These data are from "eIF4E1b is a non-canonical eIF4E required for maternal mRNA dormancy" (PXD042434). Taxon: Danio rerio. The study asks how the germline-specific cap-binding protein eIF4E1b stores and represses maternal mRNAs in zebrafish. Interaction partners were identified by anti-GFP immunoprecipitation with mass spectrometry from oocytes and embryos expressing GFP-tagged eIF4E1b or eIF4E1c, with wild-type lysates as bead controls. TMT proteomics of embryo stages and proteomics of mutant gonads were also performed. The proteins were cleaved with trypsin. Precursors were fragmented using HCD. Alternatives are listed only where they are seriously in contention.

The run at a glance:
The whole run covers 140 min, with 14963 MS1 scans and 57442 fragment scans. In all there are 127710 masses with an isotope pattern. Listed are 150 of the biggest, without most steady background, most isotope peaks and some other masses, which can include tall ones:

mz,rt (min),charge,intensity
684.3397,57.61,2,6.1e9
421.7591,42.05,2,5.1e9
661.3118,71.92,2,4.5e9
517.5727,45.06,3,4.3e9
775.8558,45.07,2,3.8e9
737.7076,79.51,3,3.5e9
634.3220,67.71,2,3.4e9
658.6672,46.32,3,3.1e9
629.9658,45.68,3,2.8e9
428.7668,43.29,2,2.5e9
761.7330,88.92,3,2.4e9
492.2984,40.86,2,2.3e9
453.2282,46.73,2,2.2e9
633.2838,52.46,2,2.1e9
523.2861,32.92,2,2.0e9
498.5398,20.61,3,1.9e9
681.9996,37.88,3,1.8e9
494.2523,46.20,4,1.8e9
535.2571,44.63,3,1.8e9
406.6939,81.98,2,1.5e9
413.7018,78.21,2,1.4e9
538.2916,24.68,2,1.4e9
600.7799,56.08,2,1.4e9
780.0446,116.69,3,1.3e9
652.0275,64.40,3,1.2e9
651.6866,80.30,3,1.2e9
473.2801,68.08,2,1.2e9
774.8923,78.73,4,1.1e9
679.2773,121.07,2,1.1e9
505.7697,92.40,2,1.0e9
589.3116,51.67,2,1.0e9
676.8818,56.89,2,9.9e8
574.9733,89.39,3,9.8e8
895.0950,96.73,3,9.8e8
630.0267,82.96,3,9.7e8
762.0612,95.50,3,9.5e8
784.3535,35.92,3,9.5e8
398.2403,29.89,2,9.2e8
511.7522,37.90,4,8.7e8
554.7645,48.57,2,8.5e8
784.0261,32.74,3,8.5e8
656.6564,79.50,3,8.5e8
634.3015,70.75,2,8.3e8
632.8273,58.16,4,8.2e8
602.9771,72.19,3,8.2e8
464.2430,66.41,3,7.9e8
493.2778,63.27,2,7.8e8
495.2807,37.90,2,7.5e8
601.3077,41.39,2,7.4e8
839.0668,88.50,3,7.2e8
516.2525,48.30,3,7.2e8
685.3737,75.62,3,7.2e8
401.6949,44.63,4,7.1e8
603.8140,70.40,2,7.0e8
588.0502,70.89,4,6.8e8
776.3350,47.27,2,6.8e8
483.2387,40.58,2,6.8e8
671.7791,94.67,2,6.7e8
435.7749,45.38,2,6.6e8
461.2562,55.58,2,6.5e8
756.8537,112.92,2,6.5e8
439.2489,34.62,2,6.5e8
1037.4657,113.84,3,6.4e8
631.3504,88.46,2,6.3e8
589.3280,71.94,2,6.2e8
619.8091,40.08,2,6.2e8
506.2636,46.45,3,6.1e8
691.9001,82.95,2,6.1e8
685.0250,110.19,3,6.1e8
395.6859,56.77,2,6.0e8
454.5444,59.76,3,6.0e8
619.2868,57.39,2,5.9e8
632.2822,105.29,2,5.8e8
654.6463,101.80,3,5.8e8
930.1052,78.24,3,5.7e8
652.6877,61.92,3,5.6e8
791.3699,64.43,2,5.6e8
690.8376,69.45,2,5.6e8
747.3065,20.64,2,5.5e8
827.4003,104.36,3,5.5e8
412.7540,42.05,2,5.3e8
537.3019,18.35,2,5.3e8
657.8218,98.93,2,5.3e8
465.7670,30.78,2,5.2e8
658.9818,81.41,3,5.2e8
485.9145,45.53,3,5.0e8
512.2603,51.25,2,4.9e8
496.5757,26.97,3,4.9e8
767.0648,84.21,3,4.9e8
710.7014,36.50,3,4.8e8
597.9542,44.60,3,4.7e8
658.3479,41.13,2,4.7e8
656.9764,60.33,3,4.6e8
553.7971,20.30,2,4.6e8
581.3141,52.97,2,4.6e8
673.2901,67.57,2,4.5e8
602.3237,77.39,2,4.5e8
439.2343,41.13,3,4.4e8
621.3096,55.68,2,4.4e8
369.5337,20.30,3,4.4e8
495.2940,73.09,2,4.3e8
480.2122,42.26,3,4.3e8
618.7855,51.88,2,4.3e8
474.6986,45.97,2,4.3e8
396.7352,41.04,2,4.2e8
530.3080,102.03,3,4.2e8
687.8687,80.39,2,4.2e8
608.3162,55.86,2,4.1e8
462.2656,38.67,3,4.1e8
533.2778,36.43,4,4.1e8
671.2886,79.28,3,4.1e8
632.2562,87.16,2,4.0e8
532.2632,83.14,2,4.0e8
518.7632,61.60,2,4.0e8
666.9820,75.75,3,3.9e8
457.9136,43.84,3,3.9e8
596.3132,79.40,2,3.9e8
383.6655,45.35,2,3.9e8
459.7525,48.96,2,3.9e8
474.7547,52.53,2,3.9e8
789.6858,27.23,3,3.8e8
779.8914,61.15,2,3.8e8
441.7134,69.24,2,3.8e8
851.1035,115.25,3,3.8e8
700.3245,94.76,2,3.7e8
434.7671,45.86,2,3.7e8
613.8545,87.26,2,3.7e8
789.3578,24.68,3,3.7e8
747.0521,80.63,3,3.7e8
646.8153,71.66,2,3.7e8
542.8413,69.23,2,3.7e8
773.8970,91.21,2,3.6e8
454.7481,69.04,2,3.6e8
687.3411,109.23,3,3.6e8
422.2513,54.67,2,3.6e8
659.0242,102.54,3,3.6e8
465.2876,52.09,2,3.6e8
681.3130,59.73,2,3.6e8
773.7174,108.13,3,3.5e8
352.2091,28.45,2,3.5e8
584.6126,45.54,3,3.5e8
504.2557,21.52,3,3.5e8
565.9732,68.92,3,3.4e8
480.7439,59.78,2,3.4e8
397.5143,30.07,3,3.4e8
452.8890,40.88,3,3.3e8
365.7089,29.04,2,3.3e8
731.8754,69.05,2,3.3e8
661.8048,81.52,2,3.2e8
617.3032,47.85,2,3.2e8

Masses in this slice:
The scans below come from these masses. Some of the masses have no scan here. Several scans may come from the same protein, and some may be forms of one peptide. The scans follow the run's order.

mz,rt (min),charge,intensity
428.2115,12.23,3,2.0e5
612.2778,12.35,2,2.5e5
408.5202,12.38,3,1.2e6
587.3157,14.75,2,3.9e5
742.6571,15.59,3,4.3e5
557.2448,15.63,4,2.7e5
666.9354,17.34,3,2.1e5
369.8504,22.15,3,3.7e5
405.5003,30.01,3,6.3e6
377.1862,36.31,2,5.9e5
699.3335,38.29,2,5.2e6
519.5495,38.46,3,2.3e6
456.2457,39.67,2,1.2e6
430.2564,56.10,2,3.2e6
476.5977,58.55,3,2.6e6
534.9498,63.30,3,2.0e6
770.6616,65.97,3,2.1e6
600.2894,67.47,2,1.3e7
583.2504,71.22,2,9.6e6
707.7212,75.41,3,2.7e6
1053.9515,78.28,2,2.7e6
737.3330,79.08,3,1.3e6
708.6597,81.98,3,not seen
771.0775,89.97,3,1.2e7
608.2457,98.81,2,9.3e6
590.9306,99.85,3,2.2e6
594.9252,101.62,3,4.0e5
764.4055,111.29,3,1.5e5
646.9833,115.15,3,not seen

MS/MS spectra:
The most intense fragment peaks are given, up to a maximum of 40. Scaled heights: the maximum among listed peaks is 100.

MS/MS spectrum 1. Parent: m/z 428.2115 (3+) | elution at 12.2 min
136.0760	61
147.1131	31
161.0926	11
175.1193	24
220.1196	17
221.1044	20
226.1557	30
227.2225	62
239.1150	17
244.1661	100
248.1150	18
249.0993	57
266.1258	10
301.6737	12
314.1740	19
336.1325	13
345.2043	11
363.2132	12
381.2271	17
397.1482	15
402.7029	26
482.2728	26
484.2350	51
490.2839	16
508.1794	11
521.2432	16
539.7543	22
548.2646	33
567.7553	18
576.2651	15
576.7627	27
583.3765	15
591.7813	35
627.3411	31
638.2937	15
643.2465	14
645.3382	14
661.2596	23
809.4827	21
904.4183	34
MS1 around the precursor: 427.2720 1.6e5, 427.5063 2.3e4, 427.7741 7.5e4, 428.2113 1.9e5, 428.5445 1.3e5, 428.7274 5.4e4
Leading candidate: IQHSGDYTHPK 99%
Identified fragments: 136.08 -> imm Y, 147.11 -> y1, 226.16 -> y2-H2O, 244.17 -> y2, 363.21 -> y3-H2O, 381.23 -> y3, 397.15 -> internal HSGD, 482.27 -> y4, 521.24 -> y9²⁺, 576.27 -> y10-H2O²⁺, 576.76 -> y10-NH3²⁺, 638.29 -> b6, 645.34 -> y5, 904.42 -> y8

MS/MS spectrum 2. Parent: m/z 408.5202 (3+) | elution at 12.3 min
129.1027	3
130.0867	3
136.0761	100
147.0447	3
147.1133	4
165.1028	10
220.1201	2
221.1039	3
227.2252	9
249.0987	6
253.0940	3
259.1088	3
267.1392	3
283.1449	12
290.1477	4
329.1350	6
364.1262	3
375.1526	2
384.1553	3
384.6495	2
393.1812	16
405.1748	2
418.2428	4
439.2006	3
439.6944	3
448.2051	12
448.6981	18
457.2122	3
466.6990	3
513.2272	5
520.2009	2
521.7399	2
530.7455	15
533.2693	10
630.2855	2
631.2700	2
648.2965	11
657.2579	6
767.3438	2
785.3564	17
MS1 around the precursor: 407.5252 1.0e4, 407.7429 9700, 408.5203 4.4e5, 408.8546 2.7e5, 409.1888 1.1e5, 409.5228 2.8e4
Leading candidate: YFQHDDRDK 99%
Identified fragments: 129.10 -> y1-H2O, 130.09 -> y1-NH3, 136.08 -> imm Y, 147.11 -> y1, 253.09 -> internal HD, 267.14 -> y4²⁺, 283.14 -> a2, 393.18 -> y6²⁺, 418.24 -> y3, 439.20 -> b3, 448.21 -> y7-H2O²⁺, 448.70 -> y7-NH3²⁺, 457.21 -> y7²⁺, 521.74 -> y8-H2O²⁺, 530.75 -> y8²⁺, 533.27 -> y4, 630.29 -> y5-H2O, 631.27 -> y5-NH3, 648.30 -> y5, 767.34 -> y6-H2O, 785.36 -> y6

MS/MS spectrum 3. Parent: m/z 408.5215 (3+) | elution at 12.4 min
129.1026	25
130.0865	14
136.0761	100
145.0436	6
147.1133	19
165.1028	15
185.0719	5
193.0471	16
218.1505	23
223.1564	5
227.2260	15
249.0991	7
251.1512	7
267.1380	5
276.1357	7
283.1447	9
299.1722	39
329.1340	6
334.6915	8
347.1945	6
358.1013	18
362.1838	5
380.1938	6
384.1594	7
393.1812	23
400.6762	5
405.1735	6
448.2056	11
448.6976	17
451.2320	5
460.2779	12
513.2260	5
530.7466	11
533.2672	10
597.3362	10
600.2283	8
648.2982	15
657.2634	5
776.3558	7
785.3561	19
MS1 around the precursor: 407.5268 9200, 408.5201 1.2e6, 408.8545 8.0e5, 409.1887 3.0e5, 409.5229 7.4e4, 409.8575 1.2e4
The same precursor as scan 2 and at about the same time. Recurring here: that scan's y1, y4, y4²⁺, y5, y6, y6²⁺ and y8²⁺.
Leading candidate: YFQHDDRDK 99%
Identified fragments: 129.10 -> y1-H2O, 130.09 -> y1-NH3, 136.08 -> imm Y, 147.11 -> y1, 267.14 -> y4²⁺, 276.14 -> internal FQ, 283.14 -> a2, 393.18 -> y6²⁺, 448.21 -> y7-H2O²⁺, 448.70 -> y7-NH3²⁺, 530.75 -> y8²⁺, 533.27 -> y4, 648.30 -> y5, 785.36 -> y6

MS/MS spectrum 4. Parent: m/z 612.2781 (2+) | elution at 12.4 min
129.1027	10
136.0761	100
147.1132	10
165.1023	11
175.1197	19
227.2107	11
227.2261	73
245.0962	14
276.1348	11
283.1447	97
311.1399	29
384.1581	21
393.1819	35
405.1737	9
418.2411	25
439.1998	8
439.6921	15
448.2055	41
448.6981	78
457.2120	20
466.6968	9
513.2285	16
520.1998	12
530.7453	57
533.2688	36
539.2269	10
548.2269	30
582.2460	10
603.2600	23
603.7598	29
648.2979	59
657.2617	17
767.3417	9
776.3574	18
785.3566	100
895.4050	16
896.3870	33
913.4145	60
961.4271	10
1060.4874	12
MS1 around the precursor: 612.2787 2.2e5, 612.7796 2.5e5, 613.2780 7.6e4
Same neutral mass as scan 3, at another charge and at about the same time. Recurring here: scan 3's y1, y4, y5, y6, y6²⁺ and y8²⁺.
Leading candidate: YFQHDDRDK 99%
Identified fragments: 129.10 -> y1-H2O, 136.08 -> imm Y, 147.11 -> y1, 276.13 -> internal FQ, 283.14 -> a2, 311.14 -> b2, 393.18 -> y6²⁺, 418.24 -> y3, 439.20 -> b3, 448.21 -> y7-H2O²⁺, 448.70 -> y7-NH3²⁺, 457.21 -> y7²⁺, 530.75 -> y8²⁺, 533.27 -> y4, 539.23 -> b8²⁺, 603.76 -> precursor-NH3²⁺, 648.30 -> y5, 767.34 -> y6-H2O, 785.36 -> y6, 895.41 -> y7-H2O, 896.39 -> y7-NH3, 913.41 -> y7, 1060.49 -> y8

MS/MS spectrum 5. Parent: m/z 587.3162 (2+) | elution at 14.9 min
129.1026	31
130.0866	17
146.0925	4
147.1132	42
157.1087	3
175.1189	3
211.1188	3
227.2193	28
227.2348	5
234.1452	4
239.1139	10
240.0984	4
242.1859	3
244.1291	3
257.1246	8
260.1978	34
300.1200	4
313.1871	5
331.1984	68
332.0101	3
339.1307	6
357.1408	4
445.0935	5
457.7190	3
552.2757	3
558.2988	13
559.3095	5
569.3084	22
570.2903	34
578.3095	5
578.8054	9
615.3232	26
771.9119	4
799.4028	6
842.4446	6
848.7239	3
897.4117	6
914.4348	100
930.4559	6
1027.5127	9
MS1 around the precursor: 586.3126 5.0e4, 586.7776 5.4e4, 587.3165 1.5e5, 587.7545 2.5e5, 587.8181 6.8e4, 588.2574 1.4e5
Leading candidate: RTAASAGPSDIK 90%
Identified fragments: 129.10 -> y1-H2O, 130.09 -> y1-NH3, 147.11 -> y1, 242.19 -> y2-H2O, 244.13 -> internal TAA, 260.20 -> y2, 300.12 -> internal PSD, 357.14 -> internal GPSD, 457.72 -> b10²⁺, 558.30 -> b6, 559.31 -> y5, 578.31 -> precursor-H2O²⁺, 578.81 -> precursor-NH3²⁺, 615.32 -> b7, 799.40 -> b9, 897.41 -> b10-NH3, 914.43 -> b10, 1027.51 -> b11

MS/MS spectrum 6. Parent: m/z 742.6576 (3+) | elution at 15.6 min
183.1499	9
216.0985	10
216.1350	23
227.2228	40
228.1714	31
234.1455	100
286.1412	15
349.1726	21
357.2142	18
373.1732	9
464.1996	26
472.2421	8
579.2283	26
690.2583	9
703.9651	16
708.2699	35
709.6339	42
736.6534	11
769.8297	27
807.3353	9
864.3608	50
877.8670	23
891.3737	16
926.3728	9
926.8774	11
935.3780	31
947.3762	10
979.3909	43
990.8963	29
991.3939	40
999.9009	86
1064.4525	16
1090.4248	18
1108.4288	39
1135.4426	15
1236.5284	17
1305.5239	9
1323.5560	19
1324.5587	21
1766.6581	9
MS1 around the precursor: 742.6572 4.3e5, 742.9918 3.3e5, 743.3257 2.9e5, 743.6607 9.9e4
Leading candidate: VKEDTDSQSKEDGVEDDDSK 99%
Identified fragments: 216.10 -> internal SQ, 216.14 -> y2-H2O, 228.17 -> b2, 234.15 -> y2, 286.14 -> internal GVE, 349.17 -> y3, 357.21 -> b3, 373.17 -> internal KED, 464.20 -> y4, 472.24 -> b4, 579.23 -> y5, 690.26 -> y6-H2O, 708.27 -> y6, 709.63 -> y19³⁺, 736.65 -> precursor-H2O³⁺, 769.83 -> y14²⁺, 807.34 -> y7, 864.36 -> y8, 877.87 -> y16²⁺, 926.37 -> y17-H2O²⁺, 926.88 -> y17-H2O²⁺ iso1, 935.38 -> y17²⁺, 979.39 -> y9, 990.90 -> y18-H2O²⁺, 991.39 -> y18-NH3²⁺, 999.90 -> y18²⁺, 1090.42 -> y10-H2O, 1108.43 -> y10, 1236.53 -> y11, 1323.56 -> y12, 1324.56 -> y12 iso1

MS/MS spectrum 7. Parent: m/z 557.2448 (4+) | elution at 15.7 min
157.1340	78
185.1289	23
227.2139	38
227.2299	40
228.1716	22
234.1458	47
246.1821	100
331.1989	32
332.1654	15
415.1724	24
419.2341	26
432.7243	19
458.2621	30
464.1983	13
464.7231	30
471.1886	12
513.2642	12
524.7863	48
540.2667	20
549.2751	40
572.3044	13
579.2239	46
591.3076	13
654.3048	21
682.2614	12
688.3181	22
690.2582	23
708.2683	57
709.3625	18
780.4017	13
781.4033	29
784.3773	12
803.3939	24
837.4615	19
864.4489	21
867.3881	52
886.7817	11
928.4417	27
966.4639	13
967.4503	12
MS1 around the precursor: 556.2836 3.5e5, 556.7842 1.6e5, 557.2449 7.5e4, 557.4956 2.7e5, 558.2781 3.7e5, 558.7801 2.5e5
Same neutral mass as scan 6, in a different charge state and at about the same time. The peaks in common include scan 6's b2, y2, y4, y5 and y6.
Leading candidate: VKEDTDSQSKEDGVEDDDSK 90%
Identified fragments: 228.17 -> b2, 234.15 -> y2, 464.20 -> y4, 579.22 -> y5, 688.32 -> b6, 690.26 -> y6-H2O, 708.27 -> y6
Likely interfering peptide: AIM[Oxidation]AHNPDVK, charge 2, m/z 556.28; its peaks: 185.13 -> b2, 246.18 -> y2, 332.17 -> b3, 458.26 -> y4, 572.30 -> y5, 654.30 -> b6, 709.36 -> y6, 780.40 -> y7

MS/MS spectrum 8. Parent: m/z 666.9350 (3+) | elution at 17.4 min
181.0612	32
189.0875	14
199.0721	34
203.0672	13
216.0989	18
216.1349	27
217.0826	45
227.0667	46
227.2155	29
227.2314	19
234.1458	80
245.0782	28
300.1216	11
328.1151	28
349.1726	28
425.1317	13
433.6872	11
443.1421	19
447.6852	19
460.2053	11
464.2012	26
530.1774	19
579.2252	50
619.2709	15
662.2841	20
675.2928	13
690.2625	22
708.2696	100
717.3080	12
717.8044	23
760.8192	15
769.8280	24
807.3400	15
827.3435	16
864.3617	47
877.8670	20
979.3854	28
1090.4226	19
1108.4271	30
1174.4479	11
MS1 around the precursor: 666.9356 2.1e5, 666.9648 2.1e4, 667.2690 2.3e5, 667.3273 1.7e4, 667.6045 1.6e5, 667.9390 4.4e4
Compared with scan 7, this peptide measures about 227.17 Da lighter. Recurring here: that scan's y2, y4, y5 and y6.
Leading candidate: EDTDSQSKEDGVEDDDSK 99%
Identified fragments: 203.07 -> internal DS, 216.10 -> internal SQ, 216.13 -> y2-H2O, 217.08 -> a2, 227.07 -> b2-H2O, 234.15 -> y2, 245.08 -> b2, 328.12 -> b3-H2O, 349.17 -> y3, 443.14 -> b4-H2O, 460.21 -> internal SKED, 464.20 -> y4, 530.18 -> b5-H2O, 579.23 -> y5, 662.28 -> y12²⁺, 690.26 -> y6-H2O, 708.27 -> y6, 717.31 -> y13-H2O²⁺, 717.80 -> y13-NH3²⁺, 760.82 -> y14-H2O²⁺, 769.83 -> y14²⁺, 807.34 -> y7, 827.34 -> y15²⁺, 864.36 -> y8, 877.87 -> y16²⁺, 979.39 -> y9, 1090.42 -> y10-H2O, 1108.43 -> y10, 1174.45 -> b11-H2O

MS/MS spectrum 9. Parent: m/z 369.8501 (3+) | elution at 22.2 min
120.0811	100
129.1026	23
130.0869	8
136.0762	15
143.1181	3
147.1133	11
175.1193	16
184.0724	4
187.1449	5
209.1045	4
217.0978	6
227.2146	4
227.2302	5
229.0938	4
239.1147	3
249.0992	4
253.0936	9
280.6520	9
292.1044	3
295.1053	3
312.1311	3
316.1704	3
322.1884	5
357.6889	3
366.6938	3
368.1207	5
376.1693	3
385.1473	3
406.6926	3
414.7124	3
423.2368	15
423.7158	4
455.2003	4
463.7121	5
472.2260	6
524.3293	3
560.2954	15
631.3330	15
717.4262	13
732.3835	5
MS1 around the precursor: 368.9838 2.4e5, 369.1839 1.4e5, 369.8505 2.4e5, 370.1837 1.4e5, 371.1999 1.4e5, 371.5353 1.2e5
Leading candidate: FNNTAHTFR 99%
Identified fragments: 120.08 -> imm F, 175.12 -> y1, 209.10 -> internal AH, 229.09 -> internal NN, 239.11 -> internal HT, 280.65 -> y4²⁺, 316.17 -> y5²⁺, 322.19 -> y2, 357.69 -> y6-H2O²⁺, 366.69 -> y6²⁺, 414.71 -> y7-H2O²⁺, 423.24 -> y3, 423.72 -> y7²⁺, 472.23 -> y8-NH3²⁺, 560.30 -> y4, 631.33 -> y5, 732.38 -> y6

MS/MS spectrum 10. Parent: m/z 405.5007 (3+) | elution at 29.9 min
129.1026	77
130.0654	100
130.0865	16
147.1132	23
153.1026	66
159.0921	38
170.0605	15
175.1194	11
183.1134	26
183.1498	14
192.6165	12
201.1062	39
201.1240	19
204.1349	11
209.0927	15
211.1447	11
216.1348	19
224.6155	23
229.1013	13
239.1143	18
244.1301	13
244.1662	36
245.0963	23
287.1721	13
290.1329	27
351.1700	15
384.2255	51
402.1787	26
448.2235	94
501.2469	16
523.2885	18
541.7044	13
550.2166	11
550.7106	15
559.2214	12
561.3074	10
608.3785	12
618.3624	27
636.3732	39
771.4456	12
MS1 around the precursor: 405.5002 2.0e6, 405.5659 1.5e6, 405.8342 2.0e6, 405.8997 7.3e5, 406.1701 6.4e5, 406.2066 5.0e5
Leading candidate: unidentified

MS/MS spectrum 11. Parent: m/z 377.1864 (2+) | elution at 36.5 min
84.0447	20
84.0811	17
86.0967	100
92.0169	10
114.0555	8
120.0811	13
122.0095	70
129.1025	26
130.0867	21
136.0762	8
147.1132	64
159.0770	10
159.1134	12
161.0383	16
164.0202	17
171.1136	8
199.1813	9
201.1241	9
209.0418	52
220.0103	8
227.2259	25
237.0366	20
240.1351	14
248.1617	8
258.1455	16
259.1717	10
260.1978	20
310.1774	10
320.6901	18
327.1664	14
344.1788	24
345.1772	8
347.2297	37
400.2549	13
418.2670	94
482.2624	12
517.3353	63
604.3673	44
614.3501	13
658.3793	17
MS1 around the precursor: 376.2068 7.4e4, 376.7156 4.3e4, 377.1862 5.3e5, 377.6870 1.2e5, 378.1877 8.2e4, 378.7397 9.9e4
Leading candidate: C[+45.9877]SVASIK 90%
Identified fragments: 84.08 -> imm K-NH3, 86.10 -> imm L/I, 122.01 -> a1, 129.10 -> y1-H2O, 130.09 -> y1-NH3, 147.11 -> y1, 159.08 -> internal AS, 171.11 -> internal VA, 201.12 -> y4-NH3²⁺, 209.04 -> a2, 237.04 -> b2, 240.14 -> internal SVA-H2O, 258.15 -> internal SVA, 259.17 -> y5²⁺, 260.20 -> y2, 345.18 -> internal SVAS, 347.23 -> y3, 400.25 -> y4-H2O, 418.27 -> y4, 517.34 -> y5, 604.37 -> y6

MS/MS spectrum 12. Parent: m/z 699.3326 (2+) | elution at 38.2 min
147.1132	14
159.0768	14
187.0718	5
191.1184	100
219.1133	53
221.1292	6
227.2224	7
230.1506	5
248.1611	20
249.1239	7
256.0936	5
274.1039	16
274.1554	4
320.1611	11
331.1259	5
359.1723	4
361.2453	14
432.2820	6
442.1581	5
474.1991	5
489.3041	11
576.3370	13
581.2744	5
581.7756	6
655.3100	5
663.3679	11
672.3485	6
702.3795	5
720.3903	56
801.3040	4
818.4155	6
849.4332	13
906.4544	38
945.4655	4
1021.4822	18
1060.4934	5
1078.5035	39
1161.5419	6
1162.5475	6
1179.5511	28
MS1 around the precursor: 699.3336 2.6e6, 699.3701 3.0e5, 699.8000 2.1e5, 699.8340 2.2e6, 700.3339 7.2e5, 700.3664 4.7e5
Leading candidate: AFTGDGEGSSGALTK 99%
Identified fragments: 147.11 -> y1, 159.08 -> internal TG, 187.07 -> internal GE, 191.12 -> a2, 219.11 -> b2, 221.13 -> internal FT-CO, 230.15 -> y2-H2O, 248.16 -> y2, 249.12 -> internal FT, 256.09 -> internal TGD-H2O, 274.10 -> internal TGD, 320.16 -> b3, 331.13 -> internal TGDG, 359.17 -> b4-H2O, 361.25 -> y3, 432.28 -> y4, 474.20 -> b5-H2O, 489.30 -> y5, 576.34 -> y6, 581.27 -> y13-H2O²⁺, 581.78 -> y13-H2O²⁺ iso1, 663.37 -> y7, 702.38 -> y8-H2O, 720.39 -> y8, 849.43 -> y9, 906.45 -> y10, 1021.48 -> y11, 1060.49 -> y12-H2O, 1078.50 -> y12, 1161.54 -> y13-H2O, 1162.55 -> y13-H2O iso1, 1179.55 -> y13

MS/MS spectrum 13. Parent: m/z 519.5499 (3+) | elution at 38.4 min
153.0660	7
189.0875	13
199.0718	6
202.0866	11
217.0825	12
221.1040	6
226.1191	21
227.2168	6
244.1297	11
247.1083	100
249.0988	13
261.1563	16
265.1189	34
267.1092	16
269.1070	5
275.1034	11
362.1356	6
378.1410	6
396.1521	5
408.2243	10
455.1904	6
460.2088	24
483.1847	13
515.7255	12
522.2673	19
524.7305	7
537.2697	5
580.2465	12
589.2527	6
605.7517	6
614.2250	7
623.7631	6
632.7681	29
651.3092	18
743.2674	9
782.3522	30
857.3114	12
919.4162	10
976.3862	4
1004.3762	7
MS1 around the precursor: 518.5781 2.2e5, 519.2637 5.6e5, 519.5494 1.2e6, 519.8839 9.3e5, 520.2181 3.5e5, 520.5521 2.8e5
Leading candidate: EYSEEHMEGGFNK 99%
Identified fragments: 189.09 -> internal SE-CO, 199.07 -> internal SE-H2O, 217.08 -> internal SE, 244.13 -> y2-NH3, 249.10 -> internal EH-H2O, 261.16 -> y2, 265.12 -> a2, 267.11 -> internal EH, 269.11 -> internal HM, 275.10 -> b2-H2O, 362.14 -> b3-H2O, 378.14 -> internal EEH-H2O, 396.15 -> internal EEH, 408.22 -> y3, 460.21 -> y8²⁺, 483.18 -> internal SEEH, 515.73 -> y9-H2O²⁺, 522.27 -> y5, 524.73 -> y9²⁺, 580.25 -> y10-H2O²⁺, 589.25 -> y10²⁺, 623.76 -> y11-H2O²⁺, 632.77 -> y11²⁺, 651.31 -> y6, 782.35 -> y7, 919.42 -> y8

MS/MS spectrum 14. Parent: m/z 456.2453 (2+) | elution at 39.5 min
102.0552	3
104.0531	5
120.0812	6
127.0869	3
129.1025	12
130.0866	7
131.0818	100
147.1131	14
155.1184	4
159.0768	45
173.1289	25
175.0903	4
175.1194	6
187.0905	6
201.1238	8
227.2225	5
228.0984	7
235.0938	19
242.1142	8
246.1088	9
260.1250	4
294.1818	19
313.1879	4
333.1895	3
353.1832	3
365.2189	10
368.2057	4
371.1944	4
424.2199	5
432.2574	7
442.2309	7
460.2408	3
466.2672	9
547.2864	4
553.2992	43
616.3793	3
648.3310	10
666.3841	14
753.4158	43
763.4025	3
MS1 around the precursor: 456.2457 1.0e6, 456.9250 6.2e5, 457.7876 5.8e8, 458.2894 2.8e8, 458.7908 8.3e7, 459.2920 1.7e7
Leading candidate: SASISTAFK 99%
Identified fragments: 120.08 -> imm F, 129.10 -> y1-H2O, 130.09 -> y1-NH3, 131.08 -> a2, 147.11 -> y1, 159.08 -> b2, 173.13 -> internal SI-CO, 201.12 -> internal SI, 228.10 -> b3-H2O, 242.11 -> internal STA-H2O, 246.11 -> b3, 260.13 -> internal STA, 294.18 -> y2, 365.22 -> y3, 368.21 -> y7-H2O²⁺, 466.27 -> y4, 553.30 -> y5, 666.38 -> y6, 753.42 -> y7

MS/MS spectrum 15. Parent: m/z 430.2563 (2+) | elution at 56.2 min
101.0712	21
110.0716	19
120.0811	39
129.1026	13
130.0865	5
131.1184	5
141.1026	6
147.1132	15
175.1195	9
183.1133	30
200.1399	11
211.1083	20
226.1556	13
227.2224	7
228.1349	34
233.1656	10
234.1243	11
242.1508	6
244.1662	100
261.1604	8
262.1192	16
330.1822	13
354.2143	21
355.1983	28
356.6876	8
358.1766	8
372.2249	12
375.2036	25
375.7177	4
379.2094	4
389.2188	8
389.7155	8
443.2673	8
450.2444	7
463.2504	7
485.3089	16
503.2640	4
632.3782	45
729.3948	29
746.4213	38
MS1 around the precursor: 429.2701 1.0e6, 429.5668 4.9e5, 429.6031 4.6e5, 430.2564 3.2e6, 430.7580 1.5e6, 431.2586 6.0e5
Leading candidate: LNFLQPK 98%
Identified fragments: 101.07 -> imm Q, 120.08 -> imm F, 129.10 -> y1-H2O, 130.09 -> y1-NH3, 147.11 -> y1, 200.14 -> a2, 211.11 -> b2-NH3, 226.16 -> y2-H2O, 228.13 -> b2, 233.17 -> internal FL-CO, 234.12 -> internal NF-CO, 242.15 -> internal LQ, 244.17 -> y2, 261.16 -> internal FL, 262.12 -> internal NF, 354.21 -> y3-H2O, 355.20 -> y3-NH3, 358.18 -> b3-NH3, 372.22 -> y3, 375.20 -> b3, 389.22 -> internal FLQ, 485.31 -> y4, 503.26 -> internal NFLQ, 632.38 -> y5, 729.39 -> y6-NH3, 746.42 -> y6

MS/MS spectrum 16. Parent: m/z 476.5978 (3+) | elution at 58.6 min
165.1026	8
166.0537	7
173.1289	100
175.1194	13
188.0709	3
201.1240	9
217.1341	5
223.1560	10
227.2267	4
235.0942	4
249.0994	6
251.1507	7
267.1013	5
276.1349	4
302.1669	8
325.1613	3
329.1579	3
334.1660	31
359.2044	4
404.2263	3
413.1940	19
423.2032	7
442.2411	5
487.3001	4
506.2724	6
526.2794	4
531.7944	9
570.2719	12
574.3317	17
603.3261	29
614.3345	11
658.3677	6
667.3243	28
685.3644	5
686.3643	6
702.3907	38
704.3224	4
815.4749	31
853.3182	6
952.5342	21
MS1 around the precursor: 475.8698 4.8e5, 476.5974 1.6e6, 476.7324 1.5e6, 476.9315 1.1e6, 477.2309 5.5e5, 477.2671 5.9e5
Leading candidate: SIFQHIQSAQLR 99%
Identified fragments: 173.13 -> a2, 175.12 -> y1, 201.12 -> b2, 223.16 -> internal HI-CO, 251.15 -> internal HI, 276.13 -> internal FQ, 413.19 -> internal FQH, 487.30 -> y4, 526.28 -> internal IFQH, 531.79 -> y9-H2O²⁺, 574.33 -> y5, 614.33 -> y10²⁺, 685.36 -> y6-NH3, 702.39 -> y6, 815.47 -> y7, 952.53 -> y8

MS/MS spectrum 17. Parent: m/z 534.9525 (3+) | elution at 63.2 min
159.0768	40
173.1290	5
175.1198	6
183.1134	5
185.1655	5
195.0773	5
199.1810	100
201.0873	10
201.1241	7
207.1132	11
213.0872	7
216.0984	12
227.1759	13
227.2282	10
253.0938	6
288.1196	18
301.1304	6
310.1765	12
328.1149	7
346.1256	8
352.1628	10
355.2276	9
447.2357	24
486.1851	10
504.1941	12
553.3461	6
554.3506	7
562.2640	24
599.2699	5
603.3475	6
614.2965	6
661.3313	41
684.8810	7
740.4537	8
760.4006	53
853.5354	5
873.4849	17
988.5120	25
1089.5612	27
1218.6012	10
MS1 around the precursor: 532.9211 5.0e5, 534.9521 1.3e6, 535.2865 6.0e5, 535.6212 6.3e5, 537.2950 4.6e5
Leading candidate: LISAETDIVVDHYK 99%
Identified fragments: 159.08 -> internal SA, 173.13 -> internal IS-CO, 183.11 -> internal IS-H2O, 199.18 -> a2, 201.09 -> internal AE, 201.12 -> internal IS, 227.18 -> b2, 253.09 -> internal DH, 288.12 -> internal SAE, 301.13 -> internal HY, 310.18 -> y2, 328.11 -> internal ETD-H2O, 346.13 -> internal ETD, 352.16 -> internal VDH, 447.24 -> y3, 562.26 -> y4, 661.33 -> y5, 760.40 -> y6, 873.48 -> y7, 988.51 -> y8, 1089.56 -> y9, 1218.60 -> y10

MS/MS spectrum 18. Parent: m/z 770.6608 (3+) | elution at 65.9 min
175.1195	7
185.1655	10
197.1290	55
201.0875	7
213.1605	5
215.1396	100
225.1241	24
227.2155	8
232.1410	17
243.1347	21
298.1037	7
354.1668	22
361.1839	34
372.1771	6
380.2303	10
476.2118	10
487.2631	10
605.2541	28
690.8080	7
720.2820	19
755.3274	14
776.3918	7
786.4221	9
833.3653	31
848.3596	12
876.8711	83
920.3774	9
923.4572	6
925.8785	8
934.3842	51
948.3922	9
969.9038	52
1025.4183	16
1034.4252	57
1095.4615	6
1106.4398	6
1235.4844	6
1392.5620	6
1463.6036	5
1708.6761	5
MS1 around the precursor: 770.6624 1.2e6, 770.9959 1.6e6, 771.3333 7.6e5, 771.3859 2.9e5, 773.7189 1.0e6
Leading candidate: EIEADGGEEREFDLDEDEGR 99%
Identified fragments: 175.12 -> y1, 201.09 -> internal EA, 215.14 -> a2, 225.12 -> b2-H2O, 232.14 -> y2, 243.13 -> b2, 354.17 -> b3-H2O, 361.18 -> y3, 372.18 -> b3, 476.21 -> y4, 605.25 -> y5, 690.81 -> y11²⁺, 720.28 -> y6, 755.33 -> y12²⁺, 833.37 -> y7, 848.36 -> y14²⁺, 876.87 -> y15²⁺, 925.88 -> y16-NH3²⁺, 934.38 -> y16²⁺, 948.39 -> y8, 969.90 -> y17²⁺, 1025.42 -> y18-H2O²⁺, 1034.43 -> y18²⁺, 1095.46 -> y9

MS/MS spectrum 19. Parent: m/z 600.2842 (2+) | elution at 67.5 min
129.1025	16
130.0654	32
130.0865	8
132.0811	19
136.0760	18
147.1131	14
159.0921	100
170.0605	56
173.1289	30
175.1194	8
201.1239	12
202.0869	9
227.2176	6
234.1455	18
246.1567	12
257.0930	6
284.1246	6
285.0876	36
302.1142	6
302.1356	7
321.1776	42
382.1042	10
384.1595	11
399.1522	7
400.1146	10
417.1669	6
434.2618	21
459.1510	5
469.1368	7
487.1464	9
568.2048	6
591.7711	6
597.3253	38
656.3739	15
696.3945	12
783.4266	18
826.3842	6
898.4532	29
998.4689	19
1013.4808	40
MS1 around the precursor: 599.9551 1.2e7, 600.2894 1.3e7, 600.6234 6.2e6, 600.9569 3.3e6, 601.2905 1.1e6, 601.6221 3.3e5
Leading candidate: WDDSVYLSSK 99%
Identified fragments: 129.10 -> y1-H2O, 130.09 -> y1-NH3, 136.08 -> imm Y, 147.11 -> y1, 159.09 -> imm W, 173.13 -> internal LS-CO, 201.12 -> internal LS, 234.15 -> y2, 284.12 -> internal DSV-H2O, 302.11 -> b2, 302.14 -> internal DSV, 321.18 -> y3, 434.26 -> y4, 591.77 -> precursor-NH3²⁺, 597.33 -> y5, 696.39 -> y6, 783.43 -> y7, 898.45 -> y8, 1013.48 -> y9

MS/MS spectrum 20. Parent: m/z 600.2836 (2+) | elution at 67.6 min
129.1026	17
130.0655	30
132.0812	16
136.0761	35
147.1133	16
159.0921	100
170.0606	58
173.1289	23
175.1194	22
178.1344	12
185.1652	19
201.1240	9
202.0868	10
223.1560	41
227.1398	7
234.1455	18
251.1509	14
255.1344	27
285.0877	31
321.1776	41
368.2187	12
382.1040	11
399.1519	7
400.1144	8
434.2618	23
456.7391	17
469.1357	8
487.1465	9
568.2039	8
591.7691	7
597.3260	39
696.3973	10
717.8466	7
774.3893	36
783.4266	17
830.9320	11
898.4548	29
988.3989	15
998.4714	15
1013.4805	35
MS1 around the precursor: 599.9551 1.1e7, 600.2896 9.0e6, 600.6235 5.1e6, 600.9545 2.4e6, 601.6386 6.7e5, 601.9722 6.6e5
Same precursor as scan 19 and at about the same time. The peaks in common include that scan's y2, y3, y4, y5, y6, y7, y8 and y9.
Leading candidate: WDDSVYLSSK 99%
Identified fragments: 129.10 -> y1-H2O, 136.08 -> imm Y, 147.11 -> y1, 159.09 -> imm W, 173.13 -> internal LS-CO, 201.12 -> internal LS, 234.15 -> y2, 321.18 -> y3, 434.26 -> y4, 591.77 -> precursor-NH3²⁺, 597.33 -> y5, 696.40 -> y6, 783.43 -> y7, 898.45 -> y8, 1013.48 -> y9

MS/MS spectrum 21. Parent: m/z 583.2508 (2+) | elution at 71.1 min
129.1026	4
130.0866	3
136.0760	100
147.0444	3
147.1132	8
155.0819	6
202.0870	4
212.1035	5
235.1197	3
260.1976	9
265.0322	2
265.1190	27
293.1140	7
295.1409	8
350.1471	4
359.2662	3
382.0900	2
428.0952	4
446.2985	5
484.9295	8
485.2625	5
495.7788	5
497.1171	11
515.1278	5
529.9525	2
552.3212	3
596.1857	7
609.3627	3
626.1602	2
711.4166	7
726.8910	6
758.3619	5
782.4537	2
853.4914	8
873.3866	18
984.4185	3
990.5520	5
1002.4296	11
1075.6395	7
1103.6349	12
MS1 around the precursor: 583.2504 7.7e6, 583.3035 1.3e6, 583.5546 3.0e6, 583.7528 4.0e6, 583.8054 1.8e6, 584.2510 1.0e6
Leading candidate: YEDC[+45.9877]YSVIK 90%
Identified fragments: 129.10 -> y1-H2O, 130.09 -> y1-NH3, 136.08 -> imm Y, 147.11 -> y1, 260.20 -> y2, 265.03 -> internal DC[+45.9877], 265.12 -> a2, 293.11 -> b2, 359.27 -> y3, 428.10 -> internal DC[+45.9877]Y, 446.30 -> y4, 515.13 -> internal DC[+45.9877]YS, 609.36 -> y5, 758.36 -> y6, 873.39 -> y7, 984.42 -> y8-H2O, 1002.43 -> y8

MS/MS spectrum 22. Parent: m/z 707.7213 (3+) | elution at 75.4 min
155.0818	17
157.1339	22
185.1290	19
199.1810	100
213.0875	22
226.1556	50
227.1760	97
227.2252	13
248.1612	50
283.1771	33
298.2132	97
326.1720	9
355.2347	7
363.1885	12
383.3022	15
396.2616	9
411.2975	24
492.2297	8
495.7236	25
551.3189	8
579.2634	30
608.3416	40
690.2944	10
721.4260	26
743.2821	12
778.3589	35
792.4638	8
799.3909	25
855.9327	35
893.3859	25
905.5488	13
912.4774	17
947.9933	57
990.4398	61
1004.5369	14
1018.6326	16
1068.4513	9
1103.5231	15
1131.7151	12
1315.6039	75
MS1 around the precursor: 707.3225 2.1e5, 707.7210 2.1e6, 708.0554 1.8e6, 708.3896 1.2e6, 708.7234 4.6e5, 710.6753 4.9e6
Leading candidate: ILAILGPKPDLPDAQSEDTK 99%
Identified fragments: 155.08 -> internal GP, 157.13 -> internal LA-CO, 185.13 -> internal LA, 199.18 -> a2, 213.09 -> internal PD, 226.16 -> internal PK, 227.18 -> b2, 248.16 -> y2, 283.18 -> internal GPK, 298.21 -> b3, 326.17 -> internal PDL, 355.23 -> internal AILG, 363.19 -> y3, 383.30 -> a4, 396.26 -> internal LGPK, 411.30 -> b4, 492.23 -> y4, 495.72 -> y9²⁺, 551.32 -> internal PKPDL, 579.26 -> y5, 690.29 -> y6-NH3, 778.36 -> y7, 799.39 -> y15²⁺, 855.93 -> y16²⁺, 893.39 -> y8, 912.48 -> y17²⁺, 947.99 -> y18²⁺, 990.44 -> y9, 1004.54 -> y19²⁺, 1018.63 -> b10, 1103.52 -> y10, 1131.72 -> b11, 1315.60 -> y12

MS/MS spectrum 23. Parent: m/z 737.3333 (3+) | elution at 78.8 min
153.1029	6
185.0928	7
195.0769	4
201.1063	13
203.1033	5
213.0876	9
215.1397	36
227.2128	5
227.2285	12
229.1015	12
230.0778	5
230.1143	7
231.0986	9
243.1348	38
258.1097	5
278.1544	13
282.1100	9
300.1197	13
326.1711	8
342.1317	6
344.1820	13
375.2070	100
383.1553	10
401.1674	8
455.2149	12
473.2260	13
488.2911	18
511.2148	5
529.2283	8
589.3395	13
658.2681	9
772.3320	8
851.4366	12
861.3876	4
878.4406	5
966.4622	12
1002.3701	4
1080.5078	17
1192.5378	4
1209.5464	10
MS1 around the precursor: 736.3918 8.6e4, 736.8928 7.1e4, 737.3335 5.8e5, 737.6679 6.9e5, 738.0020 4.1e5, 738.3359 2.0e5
Leading candidate: IETEPSDTQENDDFTLPMK 99%
Identified fragments: 185.09 -> internal PS, 201.11 -> internal PM-CO, 203.10 -> internal ET-CO, 213.09 -> internal ET-H2O, 215.14 -> a2, 229.10 -> internal PM, 230.08 -> internal ND, 230.11 -> internal TQ, 231.10 -> internal ET, 243.13 -> b2, 258.11 -> internal QE, 278.15 -> y2, 282.11 -> internal PSD-H2O, 300.12 -> internal PSD, 326.17 -> b3-H2O, 344.18 -> b3, 375.21 -> y3, 401.17 -> internal PSDT, 455.21 -> b4-H2O, 473.23 -> b4, 488.29 -> y4, 529.23 -> internal PSDTQ, 589.34 -> y5, 658.27 -> internal PSDTQE, 772.33 -> b7, 851.44 -> y7, 966.46 -> y8, 1080.51 -> y9, 1209.55 -> y10

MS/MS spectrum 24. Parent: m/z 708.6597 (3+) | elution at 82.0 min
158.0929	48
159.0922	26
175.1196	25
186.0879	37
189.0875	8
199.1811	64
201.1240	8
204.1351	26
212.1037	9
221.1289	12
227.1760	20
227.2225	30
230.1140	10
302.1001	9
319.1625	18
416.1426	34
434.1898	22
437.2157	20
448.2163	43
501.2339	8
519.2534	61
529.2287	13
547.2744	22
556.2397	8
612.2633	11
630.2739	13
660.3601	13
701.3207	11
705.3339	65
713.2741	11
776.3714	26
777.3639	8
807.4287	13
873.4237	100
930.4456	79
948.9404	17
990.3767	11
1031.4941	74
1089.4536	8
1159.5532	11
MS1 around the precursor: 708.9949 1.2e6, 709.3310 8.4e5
Leading candidate: NADDITFSTQTGPAWAGSER 99%
Identified fragments: 158.09 -> a2, 159.09 -> imm W, 175.12 -> y1, 186.09 -> b2, 189.09 -> internal ST, 212.10 -> internal TQ-H2O, 230.11 -> internal TQ, 302.10 -> internal ADD, 416.14 -> b4, 437.22 -> y8²⁺, 448.22 -> y4, 501.23 -> a5, 519.25 -> y5, 529.23 -> b5, 612.26 -> b6-H2O, 630.27 -> b6, 705.33 -> y6, 776.37 -> y7, 873.42 -> y8, 930.45 -> y9, 1031.49 -> y10, 1159.55 -> y11

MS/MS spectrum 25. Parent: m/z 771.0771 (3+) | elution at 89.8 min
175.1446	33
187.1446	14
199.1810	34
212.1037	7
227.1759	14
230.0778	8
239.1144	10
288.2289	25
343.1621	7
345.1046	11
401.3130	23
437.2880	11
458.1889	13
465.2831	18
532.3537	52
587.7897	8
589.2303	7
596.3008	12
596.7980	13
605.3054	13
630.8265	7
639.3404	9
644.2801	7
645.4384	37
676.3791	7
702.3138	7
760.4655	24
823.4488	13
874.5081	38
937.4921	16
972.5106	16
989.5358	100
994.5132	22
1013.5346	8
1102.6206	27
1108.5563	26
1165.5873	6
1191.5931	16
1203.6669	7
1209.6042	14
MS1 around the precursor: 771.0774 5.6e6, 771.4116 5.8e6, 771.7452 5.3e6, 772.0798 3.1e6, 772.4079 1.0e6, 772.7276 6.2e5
Leading candidate: none found

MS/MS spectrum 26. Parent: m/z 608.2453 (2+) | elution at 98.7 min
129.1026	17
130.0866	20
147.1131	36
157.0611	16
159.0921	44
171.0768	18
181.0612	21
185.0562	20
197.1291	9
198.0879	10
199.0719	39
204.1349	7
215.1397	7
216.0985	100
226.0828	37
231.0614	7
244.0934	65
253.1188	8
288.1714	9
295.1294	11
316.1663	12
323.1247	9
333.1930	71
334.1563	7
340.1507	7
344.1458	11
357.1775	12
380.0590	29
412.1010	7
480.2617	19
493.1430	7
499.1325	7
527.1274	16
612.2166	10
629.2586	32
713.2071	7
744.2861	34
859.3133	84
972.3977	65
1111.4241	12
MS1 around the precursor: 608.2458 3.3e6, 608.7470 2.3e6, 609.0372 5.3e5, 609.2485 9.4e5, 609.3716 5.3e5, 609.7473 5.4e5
Leading candidate: NELDDC[+45.9877]FWK 90%
Identified fragments: 129.10 -> y1-H2O, 130.09 -> y1-NH3, 147.11 -> y1, 159.09 -> imm W, 216.10 -> a2, 226.08 -> b2-H2O, 231.06 -> internal DD, 244.09 -> b2, 316.17 -> y2-NH3, 333.19 -> y2, 334.16 -> internal FW, 340.15 -> b3-NH3, 344.15 -> internal LDD, 357.18 -> b3, 380.06 -> internal DDC[+45.9877], 412.10 -> internal DC[+45.9877]F, 480.26 -> y3, 493.14 -> internal LDDC[+45.9877], 527.13 -> internal DDC[+45.9877]F, 629.26 -> y4, 744.29 -> y5, 859.31 -> y6, 972.40 -> y7

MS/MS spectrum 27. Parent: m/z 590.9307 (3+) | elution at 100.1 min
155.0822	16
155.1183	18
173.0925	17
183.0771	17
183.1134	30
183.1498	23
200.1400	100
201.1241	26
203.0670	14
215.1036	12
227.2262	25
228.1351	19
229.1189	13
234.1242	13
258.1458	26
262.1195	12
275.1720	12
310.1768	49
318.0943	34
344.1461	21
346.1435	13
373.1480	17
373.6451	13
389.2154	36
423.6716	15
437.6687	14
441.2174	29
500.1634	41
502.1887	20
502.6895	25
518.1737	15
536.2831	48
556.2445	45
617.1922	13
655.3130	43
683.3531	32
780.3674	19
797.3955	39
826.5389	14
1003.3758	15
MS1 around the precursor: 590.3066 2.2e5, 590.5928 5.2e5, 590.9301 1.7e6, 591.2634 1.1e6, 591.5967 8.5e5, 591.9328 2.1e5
Leading candidate: EASDDLDDLNFFNQK 90%
Identified fragments: 173.09 -> a2, 183.08 -> b2-H2O, 258.15 -> y2-NH3, 275.17 -> y2, 318.09 -> internal SDD, 344.15 -> internal DDL, 389.22 -> y3, 500.16 -> b5-H2O, 518.17 -> b5, 536.28 -> y4, 683.35 -> y5, 780.37 -> y6-NH3, 797.40 -> y6

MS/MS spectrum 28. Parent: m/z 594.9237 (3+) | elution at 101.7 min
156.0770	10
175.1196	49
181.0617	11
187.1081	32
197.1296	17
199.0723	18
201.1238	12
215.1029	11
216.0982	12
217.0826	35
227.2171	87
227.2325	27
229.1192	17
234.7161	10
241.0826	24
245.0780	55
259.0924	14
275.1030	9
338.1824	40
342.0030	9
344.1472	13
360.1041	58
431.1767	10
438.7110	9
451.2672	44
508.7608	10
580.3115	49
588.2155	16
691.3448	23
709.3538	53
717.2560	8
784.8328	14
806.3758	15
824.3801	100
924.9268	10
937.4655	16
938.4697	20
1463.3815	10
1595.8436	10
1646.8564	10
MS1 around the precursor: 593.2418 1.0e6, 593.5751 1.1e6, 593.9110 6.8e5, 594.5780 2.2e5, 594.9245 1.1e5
Leading candidate: DEDVEEELDEELYR 99%
Identified fragments: 175.12 -> y1, 187.11 -> internal DV-CO, 201.12 -> internal VE-CO, 215.10 -> internal DV, 217.08 -> a2, 229.12 -> internal VE, 241.08 -> internal EE-H2O, 245.08 -> b2, 259.09 -> internal EE, 338.18 -> y2, 344.15 -> internal EDV, 360.10 -> b3, 451.27 -> y3, 580.31 -> y4, 588.22 -> b5, 691.34 -> y5-H2O, 709.35 -> y5, 717.26 -> b6, 806.38 -> y6-H2O, 824.38 -> y6, 937.47 -> y7

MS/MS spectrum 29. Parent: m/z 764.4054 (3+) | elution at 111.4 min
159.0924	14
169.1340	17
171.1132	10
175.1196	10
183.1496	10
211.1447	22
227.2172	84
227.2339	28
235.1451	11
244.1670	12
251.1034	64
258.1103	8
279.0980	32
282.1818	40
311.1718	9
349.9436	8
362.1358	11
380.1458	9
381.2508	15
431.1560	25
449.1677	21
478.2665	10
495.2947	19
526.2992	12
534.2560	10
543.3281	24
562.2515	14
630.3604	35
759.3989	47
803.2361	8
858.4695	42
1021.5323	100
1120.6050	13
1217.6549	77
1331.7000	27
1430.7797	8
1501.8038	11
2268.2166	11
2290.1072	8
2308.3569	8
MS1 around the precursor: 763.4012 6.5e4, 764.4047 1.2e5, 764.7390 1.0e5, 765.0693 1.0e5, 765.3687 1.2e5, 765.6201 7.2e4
Leading candidate: DYTSLPLAVNPVYVESPGITR 99%
Identified fragments: 171.11 -> internal AV, 175.12 -> y1, 183.15 -> internal LP-CO, 211.14 -> internal LP, 251.10 -> a2, 279.10 -> b2, 282.18 -> internal PLA, 311.17 -> internal VNP, 362.14 -> b3-H2O, 380.15 -> b3, 381.25 -> internal PLAV, 449.17 -> b4-H2O, 495.29 -> internal PLAVN, 526.30 -> y5-NH3, 543.33 -> y5, 562.25 -> b5-H2O, 630.36 -> y6, 759.40 -> y7, 858.47 -> y8, 1021.53 -> y9, 1120.61 -> y10, 1217.65 -> y11, 1331.70 -> y12, 1430.78 -> y13, 1501.80 -> y14

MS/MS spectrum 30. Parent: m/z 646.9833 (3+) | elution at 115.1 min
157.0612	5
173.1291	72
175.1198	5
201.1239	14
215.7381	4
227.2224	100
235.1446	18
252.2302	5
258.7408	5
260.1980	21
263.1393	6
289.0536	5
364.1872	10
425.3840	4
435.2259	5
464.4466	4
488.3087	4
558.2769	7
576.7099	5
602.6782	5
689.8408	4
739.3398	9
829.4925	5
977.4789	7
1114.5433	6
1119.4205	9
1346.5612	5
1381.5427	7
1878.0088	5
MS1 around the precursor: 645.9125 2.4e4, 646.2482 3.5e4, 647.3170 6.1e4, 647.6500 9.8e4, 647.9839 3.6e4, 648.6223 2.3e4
Leading candidate: not identified

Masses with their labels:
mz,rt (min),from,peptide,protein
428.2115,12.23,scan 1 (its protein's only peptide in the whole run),IQHSGDYTHPK,trappc8 (rests on one peptide)
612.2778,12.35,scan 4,YFQHDDRDK,thrap3b
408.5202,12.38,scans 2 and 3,YFQHDDRDK,thrap3b
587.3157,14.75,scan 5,RTAASAGPSDIK,thrap3b
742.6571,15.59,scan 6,VKEDTDSQSKEDGVEDDDSK,eif2s2
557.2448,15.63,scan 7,VKEDTDSQSKEDGVEDDDSK,eif2s2
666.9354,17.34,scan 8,EDTDSQSKEDGVEDDDSK,eif2s2
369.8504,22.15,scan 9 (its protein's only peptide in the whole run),FNNTAHTFR,slc25a51b (rests on one peptide)
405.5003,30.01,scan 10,unlabelled,-
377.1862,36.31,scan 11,C[+45.9877]SVASIK,eif2s2
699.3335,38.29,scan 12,AFTGDGEGSSGALTK,thrap3b
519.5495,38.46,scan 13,EYSEEHMEGGFNK,thrap3b
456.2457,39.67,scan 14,SASISTAFK,thrap3b
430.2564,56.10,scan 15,LNFLQPK,shisa10.4
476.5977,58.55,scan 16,SIFQHIQSAQLR,thrap3b
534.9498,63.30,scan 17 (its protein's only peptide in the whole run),LISAETDIVVDHYK,trap1 (rests on one peptide)
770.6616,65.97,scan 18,EIEADGGEEREFDLDEDEGR,eif2s2
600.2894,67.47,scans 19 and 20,WDDSVYLSSK,thrap3b
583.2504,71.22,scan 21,YEDC[+45.9877]YSVIK,shisa10.4
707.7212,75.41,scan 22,ILAILGPKPDLPDAQSEDTK,gsnb
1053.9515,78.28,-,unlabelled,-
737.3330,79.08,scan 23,IETEPSDTQENDDFTLPMK,eif2s2
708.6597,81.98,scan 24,NADDITFSTQTGPAWAGSER,eif2s2
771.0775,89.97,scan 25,unlabelled,-
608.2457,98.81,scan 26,NELDDC[+45.9877]FWK,shisa10.4
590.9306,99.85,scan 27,EASDDLDDLNFFNQK,eif2s2
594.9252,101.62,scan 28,DEDVEEELDEELYR,thrap3b
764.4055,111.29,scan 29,DYTSLPLAVNPVYVESPGITR,shisa10.4
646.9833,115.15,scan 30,unlabelled,-

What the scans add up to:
- Scans 2, 3, 4, 5, 12, 13, 14, 16, 19, 20 and 28: 8 peptides of Thyroid hormone receptor-associated protein 3b isoform X1 (thrap3b, A0AB32TCL0). These scans cover residues 243-254, 302-310, 408-417, 423-436, 501-515, 536-547, 712-724 and 821-829 of its 898 residues.
- Scans 6, 7, 8, 11, 18, 23, 24 and 27: 7 peptides of Eukaryotic translation initiation factor 2 subunit 2 (eif2s2, Q6NY78). These scans cover residues 43-62, 65-79, 102-120, 127-166 and 303-309 of its 327 residues.
- Scans 15, 21, 26 and 29: 4 peptides of Protein shisa-5 (shisa10.4, F1R3D6). These scans cover residues 22-30, 64-72, 81-87 and 203-223 of its 231 residues.